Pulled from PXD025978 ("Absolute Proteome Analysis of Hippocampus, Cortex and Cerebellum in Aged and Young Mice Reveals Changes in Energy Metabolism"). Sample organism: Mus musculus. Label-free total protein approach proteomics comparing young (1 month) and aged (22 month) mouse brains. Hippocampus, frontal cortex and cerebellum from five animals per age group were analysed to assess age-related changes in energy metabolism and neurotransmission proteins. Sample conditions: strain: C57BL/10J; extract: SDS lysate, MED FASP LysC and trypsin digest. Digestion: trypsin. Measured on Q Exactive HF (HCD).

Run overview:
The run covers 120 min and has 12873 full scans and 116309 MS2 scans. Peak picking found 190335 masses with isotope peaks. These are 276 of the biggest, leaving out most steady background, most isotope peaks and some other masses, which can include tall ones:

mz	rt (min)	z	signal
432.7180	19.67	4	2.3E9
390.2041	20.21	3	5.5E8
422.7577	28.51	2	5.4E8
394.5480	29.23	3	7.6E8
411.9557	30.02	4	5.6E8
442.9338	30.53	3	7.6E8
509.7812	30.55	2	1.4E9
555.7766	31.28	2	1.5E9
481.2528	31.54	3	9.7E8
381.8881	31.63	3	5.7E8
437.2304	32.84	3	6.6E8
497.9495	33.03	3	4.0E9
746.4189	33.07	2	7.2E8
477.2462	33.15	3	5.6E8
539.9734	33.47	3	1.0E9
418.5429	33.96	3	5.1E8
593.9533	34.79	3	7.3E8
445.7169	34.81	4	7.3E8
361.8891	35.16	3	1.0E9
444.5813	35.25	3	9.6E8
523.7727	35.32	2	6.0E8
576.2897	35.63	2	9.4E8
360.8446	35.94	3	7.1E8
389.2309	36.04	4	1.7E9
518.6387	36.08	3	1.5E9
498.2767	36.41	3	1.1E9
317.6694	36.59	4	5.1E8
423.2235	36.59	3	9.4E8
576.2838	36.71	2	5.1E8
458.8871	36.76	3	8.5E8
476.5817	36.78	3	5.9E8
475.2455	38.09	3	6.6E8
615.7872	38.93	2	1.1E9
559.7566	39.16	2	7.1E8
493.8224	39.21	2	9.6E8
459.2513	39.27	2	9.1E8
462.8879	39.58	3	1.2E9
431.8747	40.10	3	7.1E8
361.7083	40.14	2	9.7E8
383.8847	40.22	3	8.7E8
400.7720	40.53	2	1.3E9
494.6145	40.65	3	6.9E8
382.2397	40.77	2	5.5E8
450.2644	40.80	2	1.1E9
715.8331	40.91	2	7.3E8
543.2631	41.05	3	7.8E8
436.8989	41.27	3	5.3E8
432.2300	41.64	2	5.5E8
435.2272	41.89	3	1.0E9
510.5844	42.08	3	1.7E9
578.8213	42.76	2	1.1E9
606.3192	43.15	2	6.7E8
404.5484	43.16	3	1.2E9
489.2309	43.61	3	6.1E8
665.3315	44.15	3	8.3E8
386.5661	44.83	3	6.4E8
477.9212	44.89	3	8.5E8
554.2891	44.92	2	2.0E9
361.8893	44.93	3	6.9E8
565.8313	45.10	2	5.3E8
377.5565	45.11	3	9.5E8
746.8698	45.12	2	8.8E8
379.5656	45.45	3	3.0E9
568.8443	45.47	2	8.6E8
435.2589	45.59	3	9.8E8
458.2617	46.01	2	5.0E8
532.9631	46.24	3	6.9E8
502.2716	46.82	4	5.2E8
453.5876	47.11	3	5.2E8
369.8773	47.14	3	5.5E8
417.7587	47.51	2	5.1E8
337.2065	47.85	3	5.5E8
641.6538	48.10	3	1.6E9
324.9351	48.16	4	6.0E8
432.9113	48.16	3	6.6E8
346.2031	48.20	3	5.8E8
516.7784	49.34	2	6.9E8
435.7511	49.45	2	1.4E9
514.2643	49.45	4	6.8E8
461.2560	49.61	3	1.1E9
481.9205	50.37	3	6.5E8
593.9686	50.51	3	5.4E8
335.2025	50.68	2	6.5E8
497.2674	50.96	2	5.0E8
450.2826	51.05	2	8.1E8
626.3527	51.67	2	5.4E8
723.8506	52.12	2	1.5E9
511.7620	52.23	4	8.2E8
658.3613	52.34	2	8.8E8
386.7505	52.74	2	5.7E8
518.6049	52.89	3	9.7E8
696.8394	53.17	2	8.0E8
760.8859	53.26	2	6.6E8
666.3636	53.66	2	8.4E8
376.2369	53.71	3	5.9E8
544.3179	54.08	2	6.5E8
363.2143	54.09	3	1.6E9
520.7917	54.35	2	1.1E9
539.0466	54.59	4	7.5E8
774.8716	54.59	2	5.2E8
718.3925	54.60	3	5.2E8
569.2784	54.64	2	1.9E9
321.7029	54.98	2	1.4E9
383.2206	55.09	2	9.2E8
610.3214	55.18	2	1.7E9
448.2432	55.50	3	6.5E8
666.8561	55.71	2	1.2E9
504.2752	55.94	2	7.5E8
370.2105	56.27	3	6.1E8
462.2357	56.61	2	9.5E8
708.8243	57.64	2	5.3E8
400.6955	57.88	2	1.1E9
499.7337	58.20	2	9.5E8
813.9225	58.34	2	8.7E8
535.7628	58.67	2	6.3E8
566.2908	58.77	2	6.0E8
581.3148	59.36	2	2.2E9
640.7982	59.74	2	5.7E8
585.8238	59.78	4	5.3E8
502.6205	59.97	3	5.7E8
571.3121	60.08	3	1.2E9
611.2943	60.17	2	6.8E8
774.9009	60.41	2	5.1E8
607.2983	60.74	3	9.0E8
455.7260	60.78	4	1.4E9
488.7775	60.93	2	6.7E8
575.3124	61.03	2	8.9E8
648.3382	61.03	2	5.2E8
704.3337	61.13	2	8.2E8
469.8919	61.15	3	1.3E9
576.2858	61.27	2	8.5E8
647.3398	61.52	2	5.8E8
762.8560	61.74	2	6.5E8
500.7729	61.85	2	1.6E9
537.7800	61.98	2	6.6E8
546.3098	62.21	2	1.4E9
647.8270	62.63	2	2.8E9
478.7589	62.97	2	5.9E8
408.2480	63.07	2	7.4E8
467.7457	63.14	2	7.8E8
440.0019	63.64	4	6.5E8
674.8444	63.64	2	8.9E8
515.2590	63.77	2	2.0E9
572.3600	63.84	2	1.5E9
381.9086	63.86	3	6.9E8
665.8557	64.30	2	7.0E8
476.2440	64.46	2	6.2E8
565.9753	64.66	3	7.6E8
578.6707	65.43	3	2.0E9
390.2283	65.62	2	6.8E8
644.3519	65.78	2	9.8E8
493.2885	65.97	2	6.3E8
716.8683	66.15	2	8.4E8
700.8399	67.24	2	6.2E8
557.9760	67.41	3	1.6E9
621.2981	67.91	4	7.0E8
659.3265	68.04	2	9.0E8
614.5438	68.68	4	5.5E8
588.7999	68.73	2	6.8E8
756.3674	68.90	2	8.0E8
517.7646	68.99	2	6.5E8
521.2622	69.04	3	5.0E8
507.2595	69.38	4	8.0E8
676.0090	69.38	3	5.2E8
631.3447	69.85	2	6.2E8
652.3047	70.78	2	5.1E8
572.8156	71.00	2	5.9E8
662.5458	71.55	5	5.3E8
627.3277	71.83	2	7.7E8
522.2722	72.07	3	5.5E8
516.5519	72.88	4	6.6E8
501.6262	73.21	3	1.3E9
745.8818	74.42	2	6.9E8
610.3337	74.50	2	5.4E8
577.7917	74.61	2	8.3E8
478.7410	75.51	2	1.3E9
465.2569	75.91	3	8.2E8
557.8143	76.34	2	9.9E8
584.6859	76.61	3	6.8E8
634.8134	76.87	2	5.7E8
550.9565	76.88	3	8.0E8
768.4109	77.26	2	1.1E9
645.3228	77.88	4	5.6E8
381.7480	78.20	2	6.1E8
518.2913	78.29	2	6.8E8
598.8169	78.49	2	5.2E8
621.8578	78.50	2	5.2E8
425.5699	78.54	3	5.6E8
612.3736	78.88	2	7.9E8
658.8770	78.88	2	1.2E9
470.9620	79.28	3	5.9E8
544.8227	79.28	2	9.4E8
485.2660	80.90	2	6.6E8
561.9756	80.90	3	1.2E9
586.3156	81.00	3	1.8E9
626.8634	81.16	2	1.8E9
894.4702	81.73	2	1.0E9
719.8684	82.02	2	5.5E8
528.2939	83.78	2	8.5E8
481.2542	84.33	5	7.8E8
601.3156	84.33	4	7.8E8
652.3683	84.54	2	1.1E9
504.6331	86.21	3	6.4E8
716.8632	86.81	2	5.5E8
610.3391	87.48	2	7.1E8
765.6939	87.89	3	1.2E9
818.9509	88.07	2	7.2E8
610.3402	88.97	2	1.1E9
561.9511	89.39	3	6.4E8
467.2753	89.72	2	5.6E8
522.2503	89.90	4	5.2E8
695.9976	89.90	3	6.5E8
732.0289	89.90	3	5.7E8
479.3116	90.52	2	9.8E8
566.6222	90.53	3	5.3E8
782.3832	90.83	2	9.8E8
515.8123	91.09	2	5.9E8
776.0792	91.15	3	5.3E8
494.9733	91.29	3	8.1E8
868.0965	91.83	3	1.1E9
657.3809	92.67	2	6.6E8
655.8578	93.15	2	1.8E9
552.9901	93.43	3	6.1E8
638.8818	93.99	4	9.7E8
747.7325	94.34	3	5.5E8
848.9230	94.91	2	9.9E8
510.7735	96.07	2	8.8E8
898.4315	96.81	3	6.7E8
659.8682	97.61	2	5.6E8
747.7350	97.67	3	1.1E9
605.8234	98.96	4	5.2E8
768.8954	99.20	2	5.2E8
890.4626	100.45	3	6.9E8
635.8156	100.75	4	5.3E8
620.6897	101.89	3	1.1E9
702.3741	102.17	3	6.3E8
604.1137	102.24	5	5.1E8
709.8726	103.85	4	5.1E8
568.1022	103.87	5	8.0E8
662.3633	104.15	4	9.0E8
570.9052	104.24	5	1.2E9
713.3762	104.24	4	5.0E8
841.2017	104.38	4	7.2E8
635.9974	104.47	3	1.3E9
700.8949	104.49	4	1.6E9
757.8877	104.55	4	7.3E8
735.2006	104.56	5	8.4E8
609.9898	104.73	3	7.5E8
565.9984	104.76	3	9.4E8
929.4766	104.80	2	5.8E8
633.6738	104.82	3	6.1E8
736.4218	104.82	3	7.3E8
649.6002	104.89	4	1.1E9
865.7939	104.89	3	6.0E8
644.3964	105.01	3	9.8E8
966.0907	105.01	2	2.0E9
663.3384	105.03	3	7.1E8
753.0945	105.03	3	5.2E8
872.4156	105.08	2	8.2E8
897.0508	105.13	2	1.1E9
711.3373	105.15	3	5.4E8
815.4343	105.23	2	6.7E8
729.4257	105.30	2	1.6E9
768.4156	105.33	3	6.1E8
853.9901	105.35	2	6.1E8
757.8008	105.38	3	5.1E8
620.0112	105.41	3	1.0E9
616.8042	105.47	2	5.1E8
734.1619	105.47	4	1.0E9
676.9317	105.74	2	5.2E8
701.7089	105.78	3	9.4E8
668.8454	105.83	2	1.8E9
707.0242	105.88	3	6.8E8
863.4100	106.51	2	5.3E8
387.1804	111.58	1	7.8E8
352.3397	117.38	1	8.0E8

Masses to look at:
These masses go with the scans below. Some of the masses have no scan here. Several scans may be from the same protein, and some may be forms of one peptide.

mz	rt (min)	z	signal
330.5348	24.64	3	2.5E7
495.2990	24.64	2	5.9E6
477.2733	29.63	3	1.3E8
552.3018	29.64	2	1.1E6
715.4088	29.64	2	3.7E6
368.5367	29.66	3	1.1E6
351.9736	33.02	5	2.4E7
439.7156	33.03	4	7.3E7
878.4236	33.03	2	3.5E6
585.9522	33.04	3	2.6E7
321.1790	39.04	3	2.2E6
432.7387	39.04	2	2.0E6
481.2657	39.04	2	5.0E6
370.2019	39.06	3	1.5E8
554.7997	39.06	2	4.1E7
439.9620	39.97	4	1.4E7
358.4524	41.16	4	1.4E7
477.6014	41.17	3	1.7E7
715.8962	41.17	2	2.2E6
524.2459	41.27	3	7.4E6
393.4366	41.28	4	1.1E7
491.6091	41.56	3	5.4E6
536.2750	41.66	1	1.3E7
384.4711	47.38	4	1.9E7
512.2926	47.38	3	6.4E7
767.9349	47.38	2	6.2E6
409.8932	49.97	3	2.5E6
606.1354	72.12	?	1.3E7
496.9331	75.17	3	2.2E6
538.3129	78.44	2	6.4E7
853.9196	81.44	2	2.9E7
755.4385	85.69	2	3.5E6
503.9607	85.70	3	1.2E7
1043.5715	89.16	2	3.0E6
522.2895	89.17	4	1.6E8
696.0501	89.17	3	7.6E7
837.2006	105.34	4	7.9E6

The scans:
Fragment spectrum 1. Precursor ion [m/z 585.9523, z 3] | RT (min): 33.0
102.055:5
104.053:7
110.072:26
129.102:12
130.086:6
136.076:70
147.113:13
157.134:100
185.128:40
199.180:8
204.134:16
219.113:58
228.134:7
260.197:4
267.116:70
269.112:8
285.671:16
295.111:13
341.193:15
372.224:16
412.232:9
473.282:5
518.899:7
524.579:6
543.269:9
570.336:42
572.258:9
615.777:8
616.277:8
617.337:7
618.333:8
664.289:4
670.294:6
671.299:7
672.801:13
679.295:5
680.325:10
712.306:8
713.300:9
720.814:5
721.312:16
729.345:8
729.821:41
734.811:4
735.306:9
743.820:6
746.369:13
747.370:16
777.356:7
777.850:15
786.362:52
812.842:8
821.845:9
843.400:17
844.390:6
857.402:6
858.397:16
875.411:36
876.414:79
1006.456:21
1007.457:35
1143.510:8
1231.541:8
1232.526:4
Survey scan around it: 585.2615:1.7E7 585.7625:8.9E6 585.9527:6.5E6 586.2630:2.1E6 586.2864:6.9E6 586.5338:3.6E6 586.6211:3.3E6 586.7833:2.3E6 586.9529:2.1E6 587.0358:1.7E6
Match: ALLNNSHYYHMAHGK
Reliability: 0.99
From: Dihydrolipoyl dehydrogenase, mitochondrial (Dld, O08749)
Fragment matches: Imm-M 104.05; Imm-H 110.07; y1-H2O 129.10; y1-NH3 130.09; Imm-Y 136.08; y1 147.11; a2 157.13; b2 185.13; y2 204.13; internal LN 228.13; y3 341.19; y4 412.23; y13 3+ 524.58; y5 543.27; y9 2+ 572.26; y10 2+ 615.78; y10 2+ 13C 616.28; b11-NH3 2+ 664.29; y6 680.33; y12-H2O 2+ 720.81; y12-NH3 2+ 721.31; y12 2+ 729.82; y13-H2O 2+ 777.36; y13-NH3 2+ 777.85; y13 2+ 786.36; y7 843.40; y8 1006.46; y9 1143.51

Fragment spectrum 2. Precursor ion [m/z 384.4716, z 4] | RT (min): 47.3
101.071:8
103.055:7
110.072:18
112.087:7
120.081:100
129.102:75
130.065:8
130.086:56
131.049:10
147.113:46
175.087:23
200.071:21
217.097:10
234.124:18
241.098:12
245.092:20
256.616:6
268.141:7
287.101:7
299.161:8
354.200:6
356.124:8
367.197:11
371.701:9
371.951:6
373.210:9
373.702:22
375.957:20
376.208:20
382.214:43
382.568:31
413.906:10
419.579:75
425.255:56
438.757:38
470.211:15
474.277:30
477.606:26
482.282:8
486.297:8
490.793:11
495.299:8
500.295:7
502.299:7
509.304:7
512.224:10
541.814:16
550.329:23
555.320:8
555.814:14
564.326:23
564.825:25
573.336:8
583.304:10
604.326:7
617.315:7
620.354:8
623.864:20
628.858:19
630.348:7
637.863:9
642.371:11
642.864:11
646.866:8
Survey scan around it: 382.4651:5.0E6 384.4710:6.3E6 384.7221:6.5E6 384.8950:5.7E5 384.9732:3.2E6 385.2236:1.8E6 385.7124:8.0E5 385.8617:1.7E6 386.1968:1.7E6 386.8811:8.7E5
Match: NFQRILQRQGFK
Reliability: 0.99
From: Dihydrolipoyl dehydrogenase, mitochondrial (Dld, O08749)
Fragment matches: Imm-Q 101.07; Imm-R-NH3 112.09; Imm-F 120.08; y1-H2O 129.10; y1-NH3 130.09; y1 147.11; a2 234.12; b2-NH3 245.09; y6-NH3 2+ 373.70; y6 2+ 382.21; y9 3+ 382.57; y10 3+ 425.26; y7 2+ 438.76; y11 3+ 474.28; y8 2+ 495.30

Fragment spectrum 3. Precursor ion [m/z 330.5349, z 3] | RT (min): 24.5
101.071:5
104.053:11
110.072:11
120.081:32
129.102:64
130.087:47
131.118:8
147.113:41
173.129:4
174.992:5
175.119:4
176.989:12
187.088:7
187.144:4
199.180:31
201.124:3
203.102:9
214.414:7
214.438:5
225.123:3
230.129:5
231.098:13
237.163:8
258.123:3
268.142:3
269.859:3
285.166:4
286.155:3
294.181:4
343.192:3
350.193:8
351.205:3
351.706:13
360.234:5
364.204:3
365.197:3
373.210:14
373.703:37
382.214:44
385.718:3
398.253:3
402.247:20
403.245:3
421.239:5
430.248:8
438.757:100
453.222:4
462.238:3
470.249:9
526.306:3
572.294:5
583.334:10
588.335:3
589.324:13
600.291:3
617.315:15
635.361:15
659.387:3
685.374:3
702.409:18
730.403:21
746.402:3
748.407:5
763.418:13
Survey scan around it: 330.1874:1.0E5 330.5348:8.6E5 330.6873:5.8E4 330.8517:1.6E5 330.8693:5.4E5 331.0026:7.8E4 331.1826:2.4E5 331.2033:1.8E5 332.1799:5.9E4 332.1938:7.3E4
Compared with scan 2, this peptide measures about 545.27 Da lighter. The peaks in common include that scan's y1, y6 2+ and y7 2+.
Match: ILQRQGFK
Reliability: 0.99
From: Dihydrolipoyl dehydrogenase, mitochondrial (Dld, O08749)
Fragment matches: Imm-Q 101.07; Imm-F 120.08; y1-H2O 129.10; y1-NH3 130.09; y1 147.11; a2 199.18; internal QR 285.17; y2 294.18; y3 351.21; y6-NH3 2+ 373.70; y6 2+ 382.21; internal LQR 398.25; y7-NH3 2+ 430.25; y7 2+ 438.76; y4-NH3 462.24; internal QRQG 470.25; internal LQRQ 526.31; y5 635.36; y6-NH3 746.40; y6 763.42

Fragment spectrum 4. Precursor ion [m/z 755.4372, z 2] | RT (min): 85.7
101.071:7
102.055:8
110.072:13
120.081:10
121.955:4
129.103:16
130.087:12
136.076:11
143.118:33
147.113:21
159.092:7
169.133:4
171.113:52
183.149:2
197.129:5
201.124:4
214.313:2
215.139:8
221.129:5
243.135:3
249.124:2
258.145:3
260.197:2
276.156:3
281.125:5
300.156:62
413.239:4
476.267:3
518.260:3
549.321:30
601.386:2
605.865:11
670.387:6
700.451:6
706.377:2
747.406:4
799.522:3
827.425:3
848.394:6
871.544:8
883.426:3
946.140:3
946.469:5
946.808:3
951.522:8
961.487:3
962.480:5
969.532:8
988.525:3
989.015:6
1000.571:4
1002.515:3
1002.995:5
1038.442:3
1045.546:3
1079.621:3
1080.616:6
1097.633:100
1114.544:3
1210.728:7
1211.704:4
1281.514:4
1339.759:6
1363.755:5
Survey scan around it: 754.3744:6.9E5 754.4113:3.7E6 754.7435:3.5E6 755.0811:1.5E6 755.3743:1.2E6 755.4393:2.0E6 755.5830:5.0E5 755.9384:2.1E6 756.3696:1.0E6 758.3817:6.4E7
Match: GIEIPEVRLNLEK
Reliability: 0.99
From: Dihydrolipoyl dehydrogenase, mitochondrial (Dld, O08749)
Fragment matches: Imm-E 102.06; y1-H2O 129.10; y1-NH3 130.09; a2 143.12; y1 147.11; b2 171.11; internal IE-CO 215.14; internal IE 243.14; y2-H2O 258.15; y2 276.16; b3 300.16; b4 413.24; y9 2+ 549.32; y10 2+ 605.87; y11 2+ 670.39; y7 871.54; y8 1000.57; y9-H2O 1079.62; y9-NH3 1080.62; y9 1097.63; y10 1210.73; y11 1339.76; b12 1363.76

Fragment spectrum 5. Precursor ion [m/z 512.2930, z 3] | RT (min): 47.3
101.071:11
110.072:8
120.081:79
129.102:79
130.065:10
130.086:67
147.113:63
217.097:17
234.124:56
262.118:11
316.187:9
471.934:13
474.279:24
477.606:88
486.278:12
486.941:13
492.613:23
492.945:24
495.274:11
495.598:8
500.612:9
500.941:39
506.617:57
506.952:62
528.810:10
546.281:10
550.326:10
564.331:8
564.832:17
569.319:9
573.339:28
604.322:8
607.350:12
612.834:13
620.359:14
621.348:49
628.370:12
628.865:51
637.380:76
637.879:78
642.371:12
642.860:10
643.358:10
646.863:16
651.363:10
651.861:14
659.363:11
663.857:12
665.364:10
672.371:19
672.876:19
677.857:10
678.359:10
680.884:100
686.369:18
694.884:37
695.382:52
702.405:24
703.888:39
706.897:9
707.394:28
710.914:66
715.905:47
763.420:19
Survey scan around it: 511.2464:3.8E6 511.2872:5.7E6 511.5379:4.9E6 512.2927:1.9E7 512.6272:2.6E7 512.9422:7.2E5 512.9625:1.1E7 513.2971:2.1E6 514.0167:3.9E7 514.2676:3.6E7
Match: NFQRILQRQGFK
Reliability: 0.99
From: Dihydrolipoyl dehydrogenase, mitochondrial (Dld, O08749)
Fragment matches: Imm-Q 101.07; Imm-F 120.08; y1-H2O 129.10; y1-NH3 130.09; y1 147.11; a2 234.12; b2 262.12; y11 3+ 474.28; precursor-NH3 3+ 506.62; precursor-NH3 3+ 13C 506.95; b8 2+ 528.81; b4 546.28; y9-NH3 2+ 564.83; b10-NH3 2+ 612.83; b10 2+ 621.35; y10-NH3 2+ 628.87; y10 2+ 637.38; y10 2+ 13C 637.88; b5 659.36; b11-NH3 2+ 686.37; b11 2+ 694.88; b11 2+ 13C 695.38; y11-NH3 2+ 702.41; y11 2+ 710.91; y6 763.42

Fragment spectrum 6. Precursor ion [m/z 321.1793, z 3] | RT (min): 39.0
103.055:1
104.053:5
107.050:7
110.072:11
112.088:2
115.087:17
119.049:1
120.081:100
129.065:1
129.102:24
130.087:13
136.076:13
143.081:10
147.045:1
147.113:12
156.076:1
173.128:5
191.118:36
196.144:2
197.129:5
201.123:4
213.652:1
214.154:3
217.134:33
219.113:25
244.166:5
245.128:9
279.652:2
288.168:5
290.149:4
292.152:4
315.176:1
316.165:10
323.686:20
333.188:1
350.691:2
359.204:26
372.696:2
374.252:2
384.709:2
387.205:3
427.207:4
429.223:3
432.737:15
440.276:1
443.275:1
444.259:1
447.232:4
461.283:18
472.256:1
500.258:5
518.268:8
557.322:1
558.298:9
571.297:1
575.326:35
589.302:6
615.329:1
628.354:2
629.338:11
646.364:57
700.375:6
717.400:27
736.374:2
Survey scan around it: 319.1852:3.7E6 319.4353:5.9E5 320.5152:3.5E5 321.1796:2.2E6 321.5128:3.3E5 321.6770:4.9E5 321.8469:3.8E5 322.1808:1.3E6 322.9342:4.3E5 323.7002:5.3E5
Match: PFAANSRAK
Reliability: 0.99
From: Dihydrolipoyl dehydrogenase, mitochondrial (Dld, O08749)
Fragment matches: Imm-R-NH3 112.09; internal AA-CO 115.09; Imm-F 120.08; y1-H2O 129.10; y1-NH3 130.09; internal AA 143.08; y1 147.11; internal FA-CO 191.12; y2-NH3 201.12; a2 217.13; internal FA 219.11; b2 245.13; y5-NH3 2+ 279.65; y5 2+ 288.17; internal FAA 290.15; precursor-H2O 3+ 315.18; b3 316.17; y6 2+ 323.69; y7-NH3 2+ 350.69; y7 2+ 359.20; b7 2+ 372.70; y3 374.25; b4 387.21; internal ANSR 429.22; y8 2+ 432.74; y4-H2O 443.28; y4-NH3 444.26; y4 461.28; y5-NH3 558.30; y5 575.33; y6-H2O 628.35; y6-NH3 629.34; y6 646.36; y7-NH3 700.38; y7 717.40

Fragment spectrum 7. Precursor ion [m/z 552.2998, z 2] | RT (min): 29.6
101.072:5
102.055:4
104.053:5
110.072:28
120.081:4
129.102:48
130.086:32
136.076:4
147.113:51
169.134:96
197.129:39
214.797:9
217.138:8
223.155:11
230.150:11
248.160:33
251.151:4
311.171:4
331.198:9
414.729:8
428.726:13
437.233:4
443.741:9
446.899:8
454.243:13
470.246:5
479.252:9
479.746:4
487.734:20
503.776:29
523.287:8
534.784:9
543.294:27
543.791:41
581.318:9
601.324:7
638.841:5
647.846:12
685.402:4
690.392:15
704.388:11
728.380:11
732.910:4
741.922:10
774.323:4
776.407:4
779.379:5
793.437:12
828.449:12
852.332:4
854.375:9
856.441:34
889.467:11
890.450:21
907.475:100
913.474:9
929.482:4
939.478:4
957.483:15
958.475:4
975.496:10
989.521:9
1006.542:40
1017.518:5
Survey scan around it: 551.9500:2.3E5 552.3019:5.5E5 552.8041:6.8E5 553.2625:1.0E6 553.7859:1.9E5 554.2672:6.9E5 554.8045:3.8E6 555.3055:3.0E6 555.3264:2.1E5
Match: PVNNRFQTK
Reliability: 0.99
From: Dihydrolipoyl dehydrogenase, mitochondrial (Dld, O08749)
Fragment matches: Imm-Q 101.07; Imm-F 120.08; y1-H2O 129.10; y1-NH3 130.09; y1 147.11; a2 169.13; b2 197.13; y2-H2O 230.15; y2 248.16; b3 311.17; y5-H2O 2+ 331.20; b7 2+ 428.73; y7 2+ 454.24; b8-H2O 2+ 470.25; b8 2+ 479.25; y8 2+ 503.78; y4 523.29; precursor-H2O 2+ 543.29; precursor-NH3 2+ 543.79; b5 581.32; b6 728.38; y6-NH3 776.41; y6 793.44; a7 828.45; b7 856.44; y7-H2O 889.47; y7-NH3 890.45; y7 907.48; b8-H2O 939.48; b8 957.48; y8-NH3 989.52; y8 1006.54

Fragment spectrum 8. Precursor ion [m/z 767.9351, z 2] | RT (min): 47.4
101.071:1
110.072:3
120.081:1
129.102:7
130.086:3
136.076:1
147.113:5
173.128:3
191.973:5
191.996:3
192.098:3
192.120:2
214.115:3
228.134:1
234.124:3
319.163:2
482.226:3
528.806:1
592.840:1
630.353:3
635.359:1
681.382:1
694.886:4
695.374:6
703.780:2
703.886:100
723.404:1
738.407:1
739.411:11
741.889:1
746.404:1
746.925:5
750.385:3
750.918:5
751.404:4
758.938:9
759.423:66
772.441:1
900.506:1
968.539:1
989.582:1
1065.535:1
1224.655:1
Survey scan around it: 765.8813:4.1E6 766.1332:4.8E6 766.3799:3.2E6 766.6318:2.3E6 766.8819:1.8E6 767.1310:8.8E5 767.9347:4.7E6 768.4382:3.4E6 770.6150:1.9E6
The same neutral mass as scan 5, in a different charge state and at about the same time. Shared peaks include scan 5's b8 2+, b11 2+ and y1.
Match: NFQRILQRQGFK
Reliability: 0.99
From: Dihydrolipoyl dehydrogenase, mitochondrial (Dld, O08749)
Fragment matches: Imm-Q 101.07; Imm-F 120.08; y1-H2O 129.10; y1-NH3 130.09; y1 147.11; a2 234.12; b8 2+ 528.81; b9 2+ 592.84; y5 635.36; b11 2+ 694.89; y6-NH3 746.40; precursor-H2O 2+ 758.94; precursor-NH3 2+ 759.42; b6 772.44; b7 900.51; y8 989.58; b10-NH3 1224.66

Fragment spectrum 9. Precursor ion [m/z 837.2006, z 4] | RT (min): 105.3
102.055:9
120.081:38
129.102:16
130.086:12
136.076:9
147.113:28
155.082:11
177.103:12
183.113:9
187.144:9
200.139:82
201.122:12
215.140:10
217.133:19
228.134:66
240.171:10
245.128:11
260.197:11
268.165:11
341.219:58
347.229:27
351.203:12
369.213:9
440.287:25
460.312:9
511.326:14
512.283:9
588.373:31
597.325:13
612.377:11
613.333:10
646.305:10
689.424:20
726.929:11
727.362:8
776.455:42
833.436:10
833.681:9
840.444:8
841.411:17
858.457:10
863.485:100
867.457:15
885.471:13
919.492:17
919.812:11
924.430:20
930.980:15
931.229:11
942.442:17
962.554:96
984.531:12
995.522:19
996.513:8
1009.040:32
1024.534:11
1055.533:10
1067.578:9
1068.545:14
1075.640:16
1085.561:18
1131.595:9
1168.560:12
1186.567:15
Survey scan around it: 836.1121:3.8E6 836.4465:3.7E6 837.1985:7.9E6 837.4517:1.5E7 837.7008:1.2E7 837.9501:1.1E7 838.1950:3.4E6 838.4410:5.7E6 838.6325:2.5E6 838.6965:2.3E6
Match: NILVATGSEVTPFPGITIDEDTIVSSTGALSLK
Reliability: 0.99
From: Dihydrolipoyl dehydrogenase, mitochondrial (Dld, O08749)
Fragment matches: Imm-E 102.06; Imm-F 120.08; y1-H2O 129.10; y1-NH3 130.09; y1 147.11; internal PG 155.08; internal VT-H2O 183.11; internal IT-CO 187.14; a2 200.14; internal VT 201.12; internal IT 215.14; internal PF-CO 217.13; b2 228.13; internal PF 245.13; y2 260.20; internal PGI 268.17; b3 341.22; y3 347.23; internal PGIT 369.21; b4 440.29; y4 460.31; b5 511.33; y6 588.37; internal PGITID 597.33; b6 612.38; internal PFPGIT 613.33; y7 689.42; y8 776.46; y9 863.49; b9-H2O 867.46; b9 885.47; y10 962.55; b10 984.53; y20 2+ 1009.04; b11-H2O 1067.58; b11-NH3 1068.55; y11 1075.64

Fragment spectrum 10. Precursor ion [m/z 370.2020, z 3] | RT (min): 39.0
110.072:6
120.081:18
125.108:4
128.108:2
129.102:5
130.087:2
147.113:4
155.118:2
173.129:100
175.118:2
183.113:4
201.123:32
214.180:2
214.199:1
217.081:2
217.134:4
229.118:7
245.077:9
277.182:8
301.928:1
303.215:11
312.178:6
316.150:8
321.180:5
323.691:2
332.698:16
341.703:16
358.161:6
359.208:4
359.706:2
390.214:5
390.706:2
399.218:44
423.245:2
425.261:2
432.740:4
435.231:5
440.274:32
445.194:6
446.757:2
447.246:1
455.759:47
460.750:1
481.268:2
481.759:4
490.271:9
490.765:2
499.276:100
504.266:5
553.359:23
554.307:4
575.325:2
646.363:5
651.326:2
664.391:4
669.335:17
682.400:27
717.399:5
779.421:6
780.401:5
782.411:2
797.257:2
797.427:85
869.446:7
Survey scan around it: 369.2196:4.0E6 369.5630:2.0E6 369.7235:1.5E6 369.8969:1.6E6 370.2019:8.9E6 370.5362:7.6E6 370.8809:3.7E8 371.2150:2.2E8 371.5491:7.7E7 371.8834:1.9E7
Relative to scan 6, the neutral mass is about 147.07 Da heavier. The two peak together, so the shorter may have broken off the longer in the ion source. The peaks in common include that scan's y1, y5, y6, y6 2+, y7, y7 2+ and y8 2+.
Match: FPFAANSRAK
Reliability: 0.90
From: Dihydrolipoyl dehydrogenase, mitochondrial (Dld, O08749)
Fragment matches: Imm-F 120.08; y1-H2O 129.10; y1-NH3 130.09; y1 147.11; y2-NH3 201.12; a2 217.13; y9 3+ 321.18; y6 2+ 323.69; y7 2+ 359.21; y8 2+ 432.74; y9 2+ 481.27; y5 575.33; y6 646.36; y7 717.40
Probably co-isolated: LSLDELHRK (3+, m/z 370.88): y2 303.22; y3 440.27; y4 553.36; y5 682.40; y6 797.43

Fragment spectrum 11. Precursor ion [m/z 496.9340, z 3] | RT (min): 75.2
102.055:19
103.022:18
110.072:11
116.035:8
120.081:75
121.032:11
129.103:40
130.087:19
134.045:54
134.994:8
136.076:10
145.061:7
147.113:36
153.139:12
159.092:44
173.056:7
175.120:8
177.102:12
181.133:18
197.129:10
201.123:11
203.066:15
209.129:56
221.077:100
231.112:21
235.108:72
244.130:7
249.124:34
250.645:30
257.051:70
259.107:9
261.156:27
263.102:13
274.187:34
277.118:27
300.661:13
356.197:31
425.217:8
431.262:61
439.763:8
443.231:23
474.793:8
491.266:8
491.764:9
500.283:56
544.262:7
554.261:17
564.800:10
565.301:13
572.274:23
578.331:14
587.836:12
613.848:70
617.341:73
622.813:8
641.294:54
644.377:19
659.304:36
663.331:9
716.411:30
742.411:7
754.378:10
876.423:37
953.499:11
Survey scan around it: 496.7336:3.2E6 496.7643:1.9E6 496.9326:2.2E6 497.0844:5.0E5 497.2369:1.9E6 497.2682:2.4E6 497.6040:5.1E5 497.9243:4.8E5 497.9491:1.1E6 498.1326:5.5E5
Match: DFASRGIEIPEVR
Reliability: 0.99
From: Dihydrolipoyl dehydrogenase, mitochondrial (Dld, O08749)
Fragment matches: Imm-E 102.06; Imm-F 120.08; y1 175.12; a2 235.11; y4 2+ 250.65; b2 263.10; y2 274.19; precursor-NH3 3+ 491.27; y4 500.28; y10 2+ 578.33; y11 2+ 613.85; y6 742.41; b8 876.42

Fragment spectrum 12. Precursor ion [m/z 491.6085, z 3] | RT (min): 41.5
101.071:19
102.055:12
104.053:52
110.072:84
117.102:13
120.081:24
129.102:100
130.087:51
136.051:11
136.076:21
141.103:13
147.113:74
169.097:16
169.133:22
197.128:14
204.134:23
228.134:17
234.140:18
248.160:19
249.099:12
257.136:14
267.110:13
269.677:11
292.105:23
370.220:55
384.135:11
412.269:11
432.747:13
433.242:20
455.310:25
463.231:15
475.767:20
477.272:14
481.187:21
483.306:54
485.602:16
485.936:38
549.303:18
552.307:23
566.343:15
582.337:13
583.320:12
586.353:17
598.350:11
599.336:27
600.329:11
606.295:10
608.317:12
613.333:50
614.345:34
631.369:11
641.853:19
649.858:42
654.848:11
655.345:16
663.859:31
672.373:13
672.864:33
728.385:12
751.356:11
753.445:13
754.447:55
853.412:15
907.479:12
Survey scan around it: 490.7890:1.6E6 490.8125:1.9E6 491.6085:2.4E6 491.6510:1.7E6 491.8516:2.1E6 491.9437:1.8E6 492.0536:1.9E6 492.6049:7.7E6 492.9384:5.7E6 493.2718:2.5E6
Relative to scan 7, the neutral mass is about 369.22 Da heavier. Recurring here: that scan's y1, y2 and y7. Moved by the same mass, divided by the ion's charge: scan 7's b2 to 566.34 (b5 here), b7 2+ to 613.33 (b10 2+ here), b8 2+ to 663.86 (b11 2+ here).
Match: (carb)-GRIPVNNRFQTK
Reliability: 0.85
From: Dihydrolipoyl dehydrogenase, mitochondrial (Dld, O08749)
Fragment matches: Imm-Q 101.07; Imm-F 120.08; y1-H2O 129.10; y1-NH3 130.09; y1 147.11; b4 2+ 234.14; y2 248.16; b2 257.14; b3 370.22; b8 2+ 475.77; precursor-H2O 3+ 485.60; precursor-NH3 3+ 485.94; b9 2+ 549.30; y9 2+ 552.31; b5 566.34; y10-NH3 2+ 600.33; b10 2+ 613.33; b11-H2O 2+ 654.85; b11-NH3 2+ 655.35; b11 2+ 663.86; internal PVNNRF 728.39; y7 907.48

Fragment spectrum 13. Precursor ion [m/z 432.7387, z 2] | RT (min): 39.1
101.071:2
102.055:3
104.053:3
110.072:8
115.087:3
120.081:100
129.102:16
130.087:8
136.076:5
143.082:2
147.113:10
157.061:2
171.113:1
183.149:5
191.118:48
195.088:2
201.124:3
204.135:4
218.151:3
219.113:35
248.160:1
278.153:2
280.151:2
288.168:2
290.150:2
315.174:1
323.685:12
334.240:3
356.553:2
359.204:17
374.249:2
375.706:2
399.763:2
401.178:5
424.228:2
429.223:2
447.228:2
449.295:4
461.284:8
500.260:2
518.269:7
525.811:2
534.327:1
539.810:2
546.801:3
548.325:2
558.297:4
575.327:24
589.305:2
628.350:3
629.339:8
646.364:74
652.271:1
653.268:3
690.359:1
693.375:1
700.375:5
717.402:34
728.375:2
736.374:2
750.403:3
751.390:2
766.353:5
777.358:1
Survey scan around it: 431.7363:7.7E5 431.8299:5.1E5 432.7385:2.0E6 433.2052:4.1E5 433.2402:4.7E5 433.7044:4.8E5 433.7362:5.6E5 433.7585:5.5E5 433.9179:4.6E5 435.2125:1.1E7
Compared with scan 6, the neutral mass is about 97.05 Da lighter. The two peak together, so the shorter may have broken off the longer in the ion source. The peaks in common include scan 6's y3, y4, y5, y5 2+, y6, y6 2+, y7 and y7 2+. Shifted by that mass: scan 6's b3 to 219.11 (b2 here), b4 to 290.15 (b3 here).
Match: FAANSRAK
Reliability: 0.99
From: Dihydrolipoyl dehydrogenase, mitochondrial (Dld, O08749)
Fragment matches: internal AA-CO 115.09; Imm-F 120.08; y1-H2O 129.10; y1-NH3 130.09; internal AA 143.08; y1 147.11; a2 191.12; y2-NH3 201.12; y2 218.15; b2 219.11; y5 2+ 288.17; b3 290.15; y6-NH3 2+ 315.17; y6 2+ 323.69; y7 2+ 359.20; y3 374.25; precursor-NH3 2+ 424.23; internal ANSR 429.22; y4 461.28; y5-NH3 558.30; y5 575.33; y6-H2O 628.35; y6-NH3 629.34; y6 646.36; y7-NH3 700.38; y7 717.40

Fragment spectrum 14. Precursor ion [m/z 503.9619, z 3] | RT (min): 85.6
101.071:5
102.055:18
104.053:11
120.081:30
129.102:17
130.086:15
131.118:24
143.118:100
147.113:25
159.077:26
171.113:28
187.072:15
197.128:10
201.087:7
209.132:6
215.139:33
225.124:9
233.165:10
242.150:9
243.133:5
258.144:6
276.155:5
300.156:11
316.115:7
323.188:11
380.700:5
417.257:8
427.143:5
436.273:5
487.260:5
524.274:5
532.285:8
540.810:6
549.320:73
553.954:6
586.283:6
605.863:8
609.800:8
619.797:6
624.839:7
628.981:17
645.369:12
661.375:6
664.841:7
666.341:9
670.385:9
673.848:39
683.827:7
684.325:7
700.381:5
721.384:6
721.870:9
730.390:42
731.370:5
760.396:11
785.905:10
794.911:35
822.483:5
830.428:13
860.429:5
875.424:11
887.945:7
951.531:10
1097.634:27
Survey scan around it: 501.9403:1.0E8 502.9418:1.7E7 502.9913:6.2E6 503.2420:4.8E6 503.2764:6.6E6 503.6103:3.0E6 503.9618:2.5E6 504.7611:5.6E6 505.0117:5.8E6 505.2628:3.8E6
Same neutral mass as scan 4, at another charge and at about the same time. Recurring here: that scan's b2, b3, y1, y2, y9, y9 2+, y10 2+ and y11 2+.
Match: GIEIPEVRLNLEK
Reliability: 0.99
From: Dihydrolipoyl dehydrogenase, mitochondrial (Dld, O08749)
Fragment matches: Imm-E 102.06; y1-H2O 129.10; y1-NH3 130.09; a2 143.12; y1 147.11; b2 171.11; y2-H2O 258.14; y2 276.16; b3 300.16; y7 2+ 436.27; y9-NH3 2+ 540.81; y9 2+ 549.32; y10 2+ 605.86; y11-H2O 2+ 661.38; y11 2+ 670.39; y9 1097.63
Probably co-isolated: LQDAEIARLMDDLDRNK (4+, m/z 504.76): b2 242.15; y3 417.26; y4 532.29; y5 645.37; y6 760.40; y7 875.42

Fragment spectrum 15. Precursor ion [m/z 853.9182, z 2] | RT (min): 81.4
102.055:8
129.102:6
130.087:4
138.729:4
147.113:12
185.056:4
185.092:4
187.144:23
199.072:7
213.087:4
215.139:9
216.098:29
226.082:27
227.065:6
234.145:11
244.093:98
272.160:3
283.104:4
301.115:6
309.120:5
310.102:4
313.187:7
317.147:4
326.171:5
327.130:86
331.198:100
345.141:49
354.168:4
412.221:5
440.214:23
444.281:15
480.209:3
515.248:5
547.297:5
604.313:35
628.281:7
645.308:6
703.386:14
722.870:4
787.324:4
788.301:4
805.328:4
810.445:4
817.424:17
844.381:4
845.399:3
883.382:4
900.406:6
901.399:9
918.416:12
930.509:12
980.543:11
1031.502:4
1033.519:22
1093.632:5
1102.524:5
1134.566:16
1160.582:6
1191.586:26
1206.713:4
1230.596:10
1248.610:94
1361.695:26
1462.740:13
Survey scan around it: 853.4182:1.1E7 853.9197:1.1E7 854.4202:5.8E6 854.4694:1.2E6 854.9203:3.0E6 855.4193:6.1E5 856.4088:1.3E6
Match: NETLGGTCLNVGCIPSK via the M+1 peak
Reliability: 0.99
From: Dihydrolipoyl dehydrogenase, mitochondrial (Dld, O08749)
Fragment matches: Imm-E 102.06; y1-H2O 129.10; y1-NH3 130.09; y1 147.11; internal PS 185.09; internal TL-CO 187.14; internal TL 215.14; a2 216.10; b2-H2O 226.08; b2-NH3 227.07; y2 234.15; b2 244.09; internal TLG 272.16; y3-H2O 313.19; a3 317.15; b3-H2O 327.13; y3 331.20; b3 345.14; b4-H2O 440.21; y4 444.28; b5 515.25; y5 547.30; y6 604.31; y7 703.39; y15-H2O 2+ 722.87; y8 817.42; y9 930.51; y10 1033.52; b11 1102.52; y11 1134.57; y12 1191.59; y13-H2O 1230.60; y13 1248.61; y14 1361.70; y15 1462.74

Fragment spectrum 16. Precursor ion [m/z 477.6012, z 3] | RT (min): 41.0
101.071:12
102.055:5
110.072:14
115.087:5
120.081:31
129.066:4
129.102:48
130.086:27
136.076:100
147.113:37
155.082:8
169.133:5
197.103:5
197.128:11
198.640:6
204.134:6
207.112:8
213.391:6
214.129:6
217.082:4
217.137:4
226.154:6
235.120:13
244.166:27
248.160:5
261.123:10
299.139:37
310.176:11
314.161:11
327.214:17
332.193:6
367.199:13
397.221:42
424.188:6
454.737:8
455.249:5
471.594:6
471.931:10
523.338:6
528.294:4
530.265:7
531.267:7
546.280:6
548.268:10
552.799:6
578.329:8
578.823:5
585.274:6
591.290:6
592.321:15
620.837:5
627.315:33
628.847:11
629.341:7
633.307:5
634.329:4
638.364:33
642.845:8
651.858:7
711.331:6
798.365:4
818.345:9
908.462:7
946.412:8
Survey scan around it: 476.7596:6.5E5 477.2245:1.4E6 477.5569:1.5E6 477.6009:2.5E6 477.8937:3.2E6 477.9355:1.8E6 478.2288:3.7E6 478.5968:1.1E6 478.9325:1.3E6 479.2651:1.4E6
Against scan 12, this peptide measures about 42.02 Da lighter. The peaks in common include scan 12's y1 and y2. Shifted by that mass, divided by the ion's charge: scan 12's b9 2+ to 528.29, b10 2+ to 592.32, b11 2+ to 642.85.
Match: GRIPVN(deam)NRFQTK
Reliability: 0.99
From: Dihydrolipoyl dehydrogenase, mitochondrial (Dld, O08749)
Fragment matches: Imm-Q 101.07; Imm-F 120.08; y1-H2O 129.10; y1-NH3 130.09; y1 147.11; b2-NH3 197.10; b2 214.13; y2 248.16; b3 327.21; y6 2+ 397.22; y7 2+ 454.74; precursor-H2O 3+ 471.59; precursor-NH3 3+ 471.93; b5 523.34; b9 2+ 528.29; internal NRFQ 546.28; y9 2+ 552.80; b10 2+ 592.32; b11-NH3 2+ 634.33; b6 638.36; b11 2+ 642.85; y7 908.46

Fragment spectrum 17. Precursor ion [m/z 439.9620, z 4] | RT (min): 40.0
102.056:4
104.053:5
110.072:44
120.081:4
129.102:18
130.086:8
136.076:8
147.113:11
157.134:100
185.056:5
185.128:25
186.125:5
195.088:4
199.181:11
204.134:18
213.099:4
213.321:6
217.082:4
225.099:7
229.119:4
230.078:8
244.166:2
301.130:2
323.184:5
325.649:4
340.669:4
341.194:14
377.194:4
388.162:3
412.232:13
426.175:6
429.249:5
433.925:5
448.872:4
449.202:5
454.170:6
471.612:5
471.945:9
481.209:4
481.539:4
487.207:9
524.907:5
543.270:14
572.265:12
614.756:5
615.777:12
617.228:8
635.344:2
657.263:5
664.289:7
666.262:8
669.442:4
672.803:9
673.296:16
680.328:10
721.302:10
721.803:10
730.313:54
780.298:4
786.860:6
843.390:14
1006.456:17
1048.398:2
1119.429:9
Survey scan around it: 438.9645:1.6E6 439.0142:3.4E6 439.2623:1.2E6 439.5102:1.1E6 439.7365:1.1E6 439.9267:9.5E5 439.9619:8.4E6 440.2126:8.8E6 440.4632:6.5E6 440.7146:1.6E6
Compared with scan 1, this peptide measures about 0.98 Da heavier. Shared peaks include that scan's y3, y4, y5, y6, y7, y8, y9 2+ and y10 2+. Moved by the same mass, divided by the ion's charge: that scan's y12 2+ to 730.31, y13 2+ to 786.86, y13 3+ to 524.91.
Match: ALLNN(deam)SHYYHMAHGK
Reliability: 0.55
Alternative assignments: ALLN(deam)NSHYYHMAHGK (prob. 0.45)
These differ only in where the modification sits.
From: Dihydrolipoyl dehydrogenase, mitochondrial (Dld, O08749)
Fragment matches for the leading candidate: Imm-M 104.05; Imm-H 110.07; y1-H2O 129.10; y1-NH3 130.09; Imm-Y 136.08; y1 147.11; a2 157.13; b2 185.13; y2-H2O 186.13; internal HG 195.09; y2 204.13; internal SH 225.10; internal NN(deam) 230.08; internal HY 301.13; y3-H2O 323.18; y6 2+ 340.67; y3 341.19; internal SHY 388.16; y4 412.23; b11 3+ 449.20; internal NN(deam)SH 454.17; y12 3+ 487.21; y13 3+ 524.91; y5 543.27; y9 2+ 572.27; y10 2+ 615.78; b11-H2O 2+ 664.29; b11 2+ 673.30; y6 680.33; y12-H2O 2+ 721.30; y12-NH3 2+ 721.80; y12 2+ 730.31; y13 2+ 786.86; y7 843.39; y8 1006.46

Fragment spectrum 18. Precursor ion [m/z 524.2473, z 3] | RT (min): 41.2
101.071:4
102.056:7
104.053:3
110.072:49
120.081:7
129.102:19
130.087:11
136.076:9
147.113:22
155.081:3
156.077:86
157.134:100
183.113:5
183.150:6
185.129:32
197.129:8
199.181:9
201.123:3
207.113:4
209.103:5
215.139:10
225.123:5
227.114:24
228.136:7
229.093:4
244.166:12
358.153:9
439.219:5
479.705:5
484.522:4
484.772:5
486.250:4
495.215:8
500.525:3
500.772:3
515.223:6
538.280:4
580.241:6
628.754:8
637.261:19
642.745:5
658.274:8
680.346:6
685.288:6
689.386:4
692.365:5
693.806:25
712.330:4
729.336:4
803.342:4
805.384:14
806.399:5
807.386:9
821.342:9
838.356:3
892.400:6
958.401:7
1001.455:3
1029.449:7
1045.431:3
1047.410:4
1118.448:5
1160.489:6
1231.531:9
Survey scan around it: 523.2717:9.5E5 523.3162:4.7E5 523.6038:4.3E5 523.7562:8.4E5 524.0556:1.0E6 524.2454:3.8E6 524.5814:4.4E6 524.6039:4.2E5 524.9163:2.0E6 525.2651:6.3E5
Against scan 1, this peptide measures about 185.12 Da lighter. The peaks in common include scan 1's b2. Shifted by that mass: that scan's y3 to 156.08 (y1 here), y4 to 227.11 (y2 here), y5 to 358.15 (y3 here), y6 to 495.22 (y4 here), y7 to 658.27 (y5 here).
Match: ALLNNSHYYHMAH
Reliability: 0.99
From: Dihydrolipoyl dehydrogenase, mitochondrial (Dld, O08749)
Fragment matches: Imm-M 104.05; Imm-H 110.07; Imm-Y 136.08; y1 156.08; a2 157.13; b2 185.13; y2-H2O 209.10; y2 227.11; internal LN 228.14; internal NN 229.09; y3 358.15; y7 2+ 479.71; y4 495.22; y9 2+ 580.24; y10-NH3 2+ 628.75; y10 2+ 637.26; y5 658.27; y11-NH3 2+ 685.29; y11 2+ 693.81; y6 821.34; y7 958.40; y8 1045.43

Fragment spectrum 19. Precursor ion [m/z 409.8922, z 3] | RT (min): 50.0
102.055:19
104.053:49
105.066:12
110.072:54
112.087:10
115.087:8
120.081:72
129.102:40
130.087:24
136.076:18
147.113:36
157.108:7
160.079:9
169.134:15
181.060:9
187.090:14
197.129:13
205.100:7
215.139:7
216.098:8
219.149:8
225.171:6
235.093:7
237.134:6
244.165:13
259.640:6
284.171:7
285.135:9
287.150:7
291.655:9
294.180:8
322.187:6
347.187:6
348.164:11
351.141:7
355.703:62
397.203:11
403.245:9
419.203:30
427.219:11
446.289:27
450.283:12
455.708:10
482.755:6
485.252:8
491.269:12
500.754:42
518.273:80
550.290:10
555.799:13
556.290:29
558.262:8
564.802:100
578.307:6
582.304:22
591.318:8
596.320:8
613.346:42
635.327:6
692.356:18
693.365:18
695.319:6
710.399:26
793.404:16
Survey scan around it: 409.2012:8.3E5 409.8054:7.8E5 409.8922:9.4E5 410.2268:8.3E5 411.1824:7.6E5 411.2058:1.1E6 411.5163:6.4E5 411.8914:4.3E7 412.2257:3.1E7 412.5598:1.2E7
Match: KVSCMKSAVFK
Reliability: 0.99
From: Zinc finger protein 804B (Zfp804b, A0A0G2JGH6)
Fragment matches: Imm-M 104.05; Imm-F 120.08; y1-H2O 129.10; y1-NH3 130.09; y1 147.11; y3 2+ 197.13; y2 294.18; y9 2+ 500.75; y10 2+ 550.29

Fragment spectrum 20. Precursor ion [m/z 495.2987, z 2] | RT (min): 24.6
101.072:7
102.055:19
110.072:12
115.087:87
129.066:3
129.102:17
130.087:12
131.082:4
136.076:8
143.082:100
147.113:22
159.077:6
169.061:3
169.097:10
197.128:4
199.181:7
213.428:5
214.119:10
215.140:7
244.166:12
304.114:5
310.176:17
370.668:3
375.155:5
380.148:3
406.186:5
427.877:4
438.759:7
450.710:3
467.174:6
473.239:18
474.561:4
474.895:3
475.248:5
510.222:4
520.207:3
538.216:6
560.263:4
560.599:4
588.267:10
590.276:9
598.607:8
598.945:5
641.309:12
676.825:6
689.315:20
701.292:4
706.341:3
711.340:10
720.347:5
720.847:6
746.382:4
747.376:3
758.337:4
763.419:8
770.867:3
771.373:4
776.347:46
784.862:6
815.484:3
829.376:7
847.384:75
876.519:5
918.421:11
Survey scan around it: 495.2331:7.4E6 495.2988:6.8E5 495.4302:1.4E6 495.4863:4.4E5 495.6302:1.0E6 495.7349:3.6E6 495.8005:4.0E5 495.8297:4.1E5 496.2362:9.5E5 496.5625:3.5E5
Same neutral mass as scan 3, at another charge and at about the same time. Shared peaks include scan 3's y1, y6 and y7 2+.
Match: ILQRQGFK
Reliability: 0.90
From: Dihydrolipoyl dehydrogenase, mitochondrial (Dld, O08749)
Fragment matches: Imm-Q 101.07; y1-H2O 129.10; y1-NH3 130.09; y1 147.11; a2 199.18; y7 2+ 438.76; y6-NH3 746.38; y6 763.42; y7 876.52

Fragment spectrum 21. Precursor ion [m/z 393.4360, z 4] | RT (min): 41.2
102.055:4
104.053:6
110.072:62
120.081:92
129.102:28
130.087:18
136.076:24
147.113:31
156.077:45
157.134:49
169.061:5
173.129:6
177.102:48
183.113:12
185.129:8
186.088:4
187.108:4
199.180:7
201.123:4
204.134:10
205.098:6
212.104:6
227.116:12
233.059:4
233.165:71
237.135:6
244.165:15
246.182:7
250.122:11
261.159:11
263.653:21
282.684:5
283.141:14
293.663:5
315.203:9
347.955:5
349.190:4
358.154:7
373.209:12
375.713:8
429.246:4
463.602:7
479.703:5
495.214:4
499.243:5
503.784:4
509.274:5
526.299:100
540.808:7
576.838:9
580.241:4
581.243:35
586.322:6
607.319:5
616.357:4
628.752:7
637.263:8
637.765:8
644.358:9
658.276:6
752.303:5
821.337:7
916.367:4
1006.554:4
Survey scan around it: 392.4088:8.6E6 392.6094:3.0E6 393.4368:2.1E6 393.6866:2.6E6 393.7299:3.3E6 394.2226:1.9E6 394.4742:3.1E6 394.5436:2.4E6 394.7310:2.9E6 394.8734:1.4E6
Same neutral mass as scan 18, at another charge and at about the same time. Shared peaks include scan 18's y2, y3, y4, y5, y6, y7 2+, y9 2+ and y10 2+.
Match: ALLNNSHYYHMAH
Reliability: 0.99
From: Dihydrolipoyl dehydrogenase, mitochondrial (Dld, O08749)
Fragment matches: Imm-M 104.05; Imm-H 110.07; Imm-Y 136.08; y1 156.08; a2 157.13; b2 185.13; y2 227.12; y3 358.15; y7 2+ 479.70; y4 495.21; b5-NH3 509.27; b5 526.30; y9 2+ 580.24; y10-NH3 2+ 628.75; y10 2+ 637.26; y10 2+ 13C 637.77; y5 658.28; y6 821.34

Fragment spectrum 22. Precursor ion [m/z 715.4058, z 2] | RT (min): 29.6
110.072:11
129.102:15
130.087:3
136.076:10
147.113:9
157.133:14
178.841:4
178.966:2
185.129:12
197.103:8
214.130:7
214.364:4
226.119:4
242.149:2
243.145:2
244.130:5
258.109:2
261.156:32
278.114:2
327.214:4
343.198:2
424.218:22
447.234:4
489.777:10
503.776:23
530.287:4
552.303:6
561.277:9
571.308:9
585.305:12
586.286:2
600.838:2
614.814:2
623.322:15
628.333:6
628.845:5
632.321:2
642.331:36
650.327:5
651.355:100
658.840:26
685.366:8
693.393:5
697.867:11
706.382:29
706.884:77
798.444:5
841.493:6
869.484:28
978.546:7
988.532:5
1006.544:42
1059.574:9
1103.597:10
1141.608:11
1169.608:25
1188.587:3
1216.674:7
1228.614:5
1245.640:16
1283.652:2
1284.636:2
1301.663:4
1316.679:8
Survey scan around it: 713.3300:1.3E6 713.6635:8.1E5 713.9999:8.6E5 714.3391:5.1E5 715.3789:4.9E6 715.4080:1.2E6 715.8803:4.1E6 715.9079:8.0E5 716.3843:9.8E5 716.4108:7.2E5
Relative to scan 16, the neutral mass is about 0.98 Da lighter. Recurring here: scan 16's b2, b3 and y1. Shifted by that mass, divided by the ion's charge: scan 16's y9 2+ to 552.30.
Match: GRIPVNNRFQTK
Reliability: 0.90
From: Dihydrolipoyl dehydrogenase, mitochondrial (Dld, O08749)
Fragment matches: y1-H2O 129.10; y1-NH3 130.09; y1 147.11; b2-NH3 197.10; b2 214.13; b3 327.21; y8 2+ 503.78; y9 2+ 552.30; precursor-NH3 2+ 706.88; y8-H2O 988.53; y8 1006.54; y9 1103.60; y10 1216.67

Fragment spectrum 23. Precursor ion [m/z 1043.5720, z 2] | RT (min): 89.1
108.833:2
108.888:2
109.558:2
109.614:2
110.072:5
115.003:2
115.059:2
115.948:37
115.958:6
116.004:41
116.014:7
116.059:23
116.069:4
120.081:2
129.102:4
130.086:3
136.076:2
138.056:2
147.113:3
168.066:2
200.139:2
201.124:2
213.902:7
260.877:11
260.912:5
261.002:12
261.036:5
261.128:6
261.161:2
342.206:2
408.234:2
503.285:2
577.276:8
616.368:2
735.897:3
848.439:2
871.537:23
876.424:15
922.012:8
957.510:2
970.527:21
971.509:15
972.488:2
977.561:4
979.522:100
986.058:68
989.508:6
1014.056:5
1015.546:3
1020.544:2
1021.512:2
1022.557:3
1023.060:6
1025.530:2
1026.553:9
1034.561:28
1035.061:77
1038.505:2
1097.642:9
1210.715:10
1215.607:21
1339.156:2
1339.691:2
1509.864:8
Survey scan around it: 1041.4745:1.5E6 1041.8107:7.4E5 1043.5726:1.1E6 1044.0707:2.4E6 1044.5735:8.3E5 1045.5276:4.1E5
Relative to scan 14, the neutral mass is about 576.27 Da heavier. Recurring here: that scan's y1 and y9. Moved by the same mass: scan 14's b3 to 876.42 (b8 here).
Match: DFASRGIEIPEVRLNLEK
Reliability: 0.90
From: Dihydrolipoyl dehydrogenase, mitochondrial (Dld, O08749)
Fragment matches: Imm-F 120.08; y1-H2O 129.10; y1-NH3 130.09; y1 147.11; y4 503.29; b5 577.28; y5 616.37; b13 2+ 735.90; y7 871.54; b8 876.42; b17 2+ 970.53; b9-H2O 971.51; b9-NH3 972.49; y17 2+ 986.06; b9 989.51; precursor-H2O 2+ 1034.56; precursor-NH3 2+ 1035.06; y9 1097.64; y10 1210.72; b11 1215.61; y13 1509.86

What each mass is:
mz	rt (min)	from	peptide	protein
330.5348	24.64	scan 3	ILQRQGFK	Dld
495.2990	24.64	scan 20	ILQRQGFK	Dld
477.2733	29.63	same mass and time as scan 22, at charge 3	GRIPVNNRFQTK	Dld
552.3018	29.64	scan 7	PVNNRFQTK	Dld
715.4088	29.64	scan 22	GRIPVNNRFQTK	Dld
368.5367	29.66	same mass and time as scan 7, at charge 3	PVNNRFQTK	Dld
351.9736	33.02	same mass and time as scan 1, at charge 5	ALLNNSHYYHMAHGK	Dld
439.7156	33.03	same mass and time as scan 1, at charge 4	ALLNNSHYYHMAHGK	Dld
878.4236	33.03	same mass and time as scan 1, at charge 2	ALLNNSHYYHMAHGK	Dld
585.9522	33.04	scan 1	ALLNNSHYYHMAHGK	Dld
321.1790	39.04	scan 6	PFAANSRAK	Dld
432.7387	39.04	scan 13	FAANSRAK	Dld
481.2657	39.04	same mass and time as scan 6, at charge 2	PFAANSRAK	Dld
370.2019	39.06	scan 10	FPFAANSRAK	Dld
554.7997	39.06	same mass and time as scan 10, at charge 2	FPFAANSRAK	Dld
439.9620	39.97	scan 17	ALLNN(deam)SHYYHMAHGK (site uncertain)	Dld
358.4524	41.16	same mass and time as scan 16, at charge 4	GRIPVN(deam)NRFQTK	Dld
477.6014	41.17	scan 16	GRIPVN(deam)NRFQTK	Dld
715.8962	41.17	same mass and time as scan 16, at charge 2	GRIPVN(deam)NRFQTK	Dld
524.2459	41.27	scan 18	ALLNNSHYYHMAH	Dld
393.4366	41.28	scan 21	ALLNNSHYYHMAH	Dld
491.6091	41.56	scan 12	(carb)-GRIPVNNRFQTK	Dld
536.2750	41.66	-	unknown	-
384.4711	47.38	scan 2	NFQRILQRQGFK	Dld
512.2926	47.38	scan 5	NFQRILQRQGFK	Dld
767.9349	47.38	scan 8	NFQRILQRQGFK	Dld
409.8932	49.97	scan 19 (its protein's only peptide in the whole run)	KVSCMKSAVFK	Zfp804b (rests on one peptide)
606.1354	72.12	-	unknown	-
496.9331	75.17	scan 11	DFASRGIEIPEVR	Dld
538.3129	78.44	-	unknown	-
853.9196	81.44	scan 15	NETLGGTCLNVGCIPSK via the M+1 peak	Dld
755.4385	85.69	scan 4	GIEIPEVRLNLEK	Dld
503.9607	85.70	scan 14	GIEIPEVRLNLEK	Dld
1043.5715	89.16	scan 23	DFASRGIEIPEVRLNLEK	Dld
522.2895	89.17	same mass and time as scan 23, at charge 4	DFASRGIEIPEVRLNLEK	Dld
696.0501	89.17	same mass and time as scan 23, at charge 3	DFASRGIEIPEVRLNLEK	Dld
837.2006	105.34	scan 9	NILVATGSEVTPFPGITIDEDTIVSSTGALSLK	Dld

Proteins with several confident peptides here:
- Scans 1, 2, 3, 4, 5, 6, 7, 8, 9, 10, 11, 12, 13, 14, 15, 16, 17, 18, 20, 21, 22 and 23: 14 peptides of Dihydrolipoyl dehydrogenase, mitochondrial (Dld, O08749). These scans cover residues 73-122, 178-210, 260-271, 335-346 and 421-430 of its 509 residues.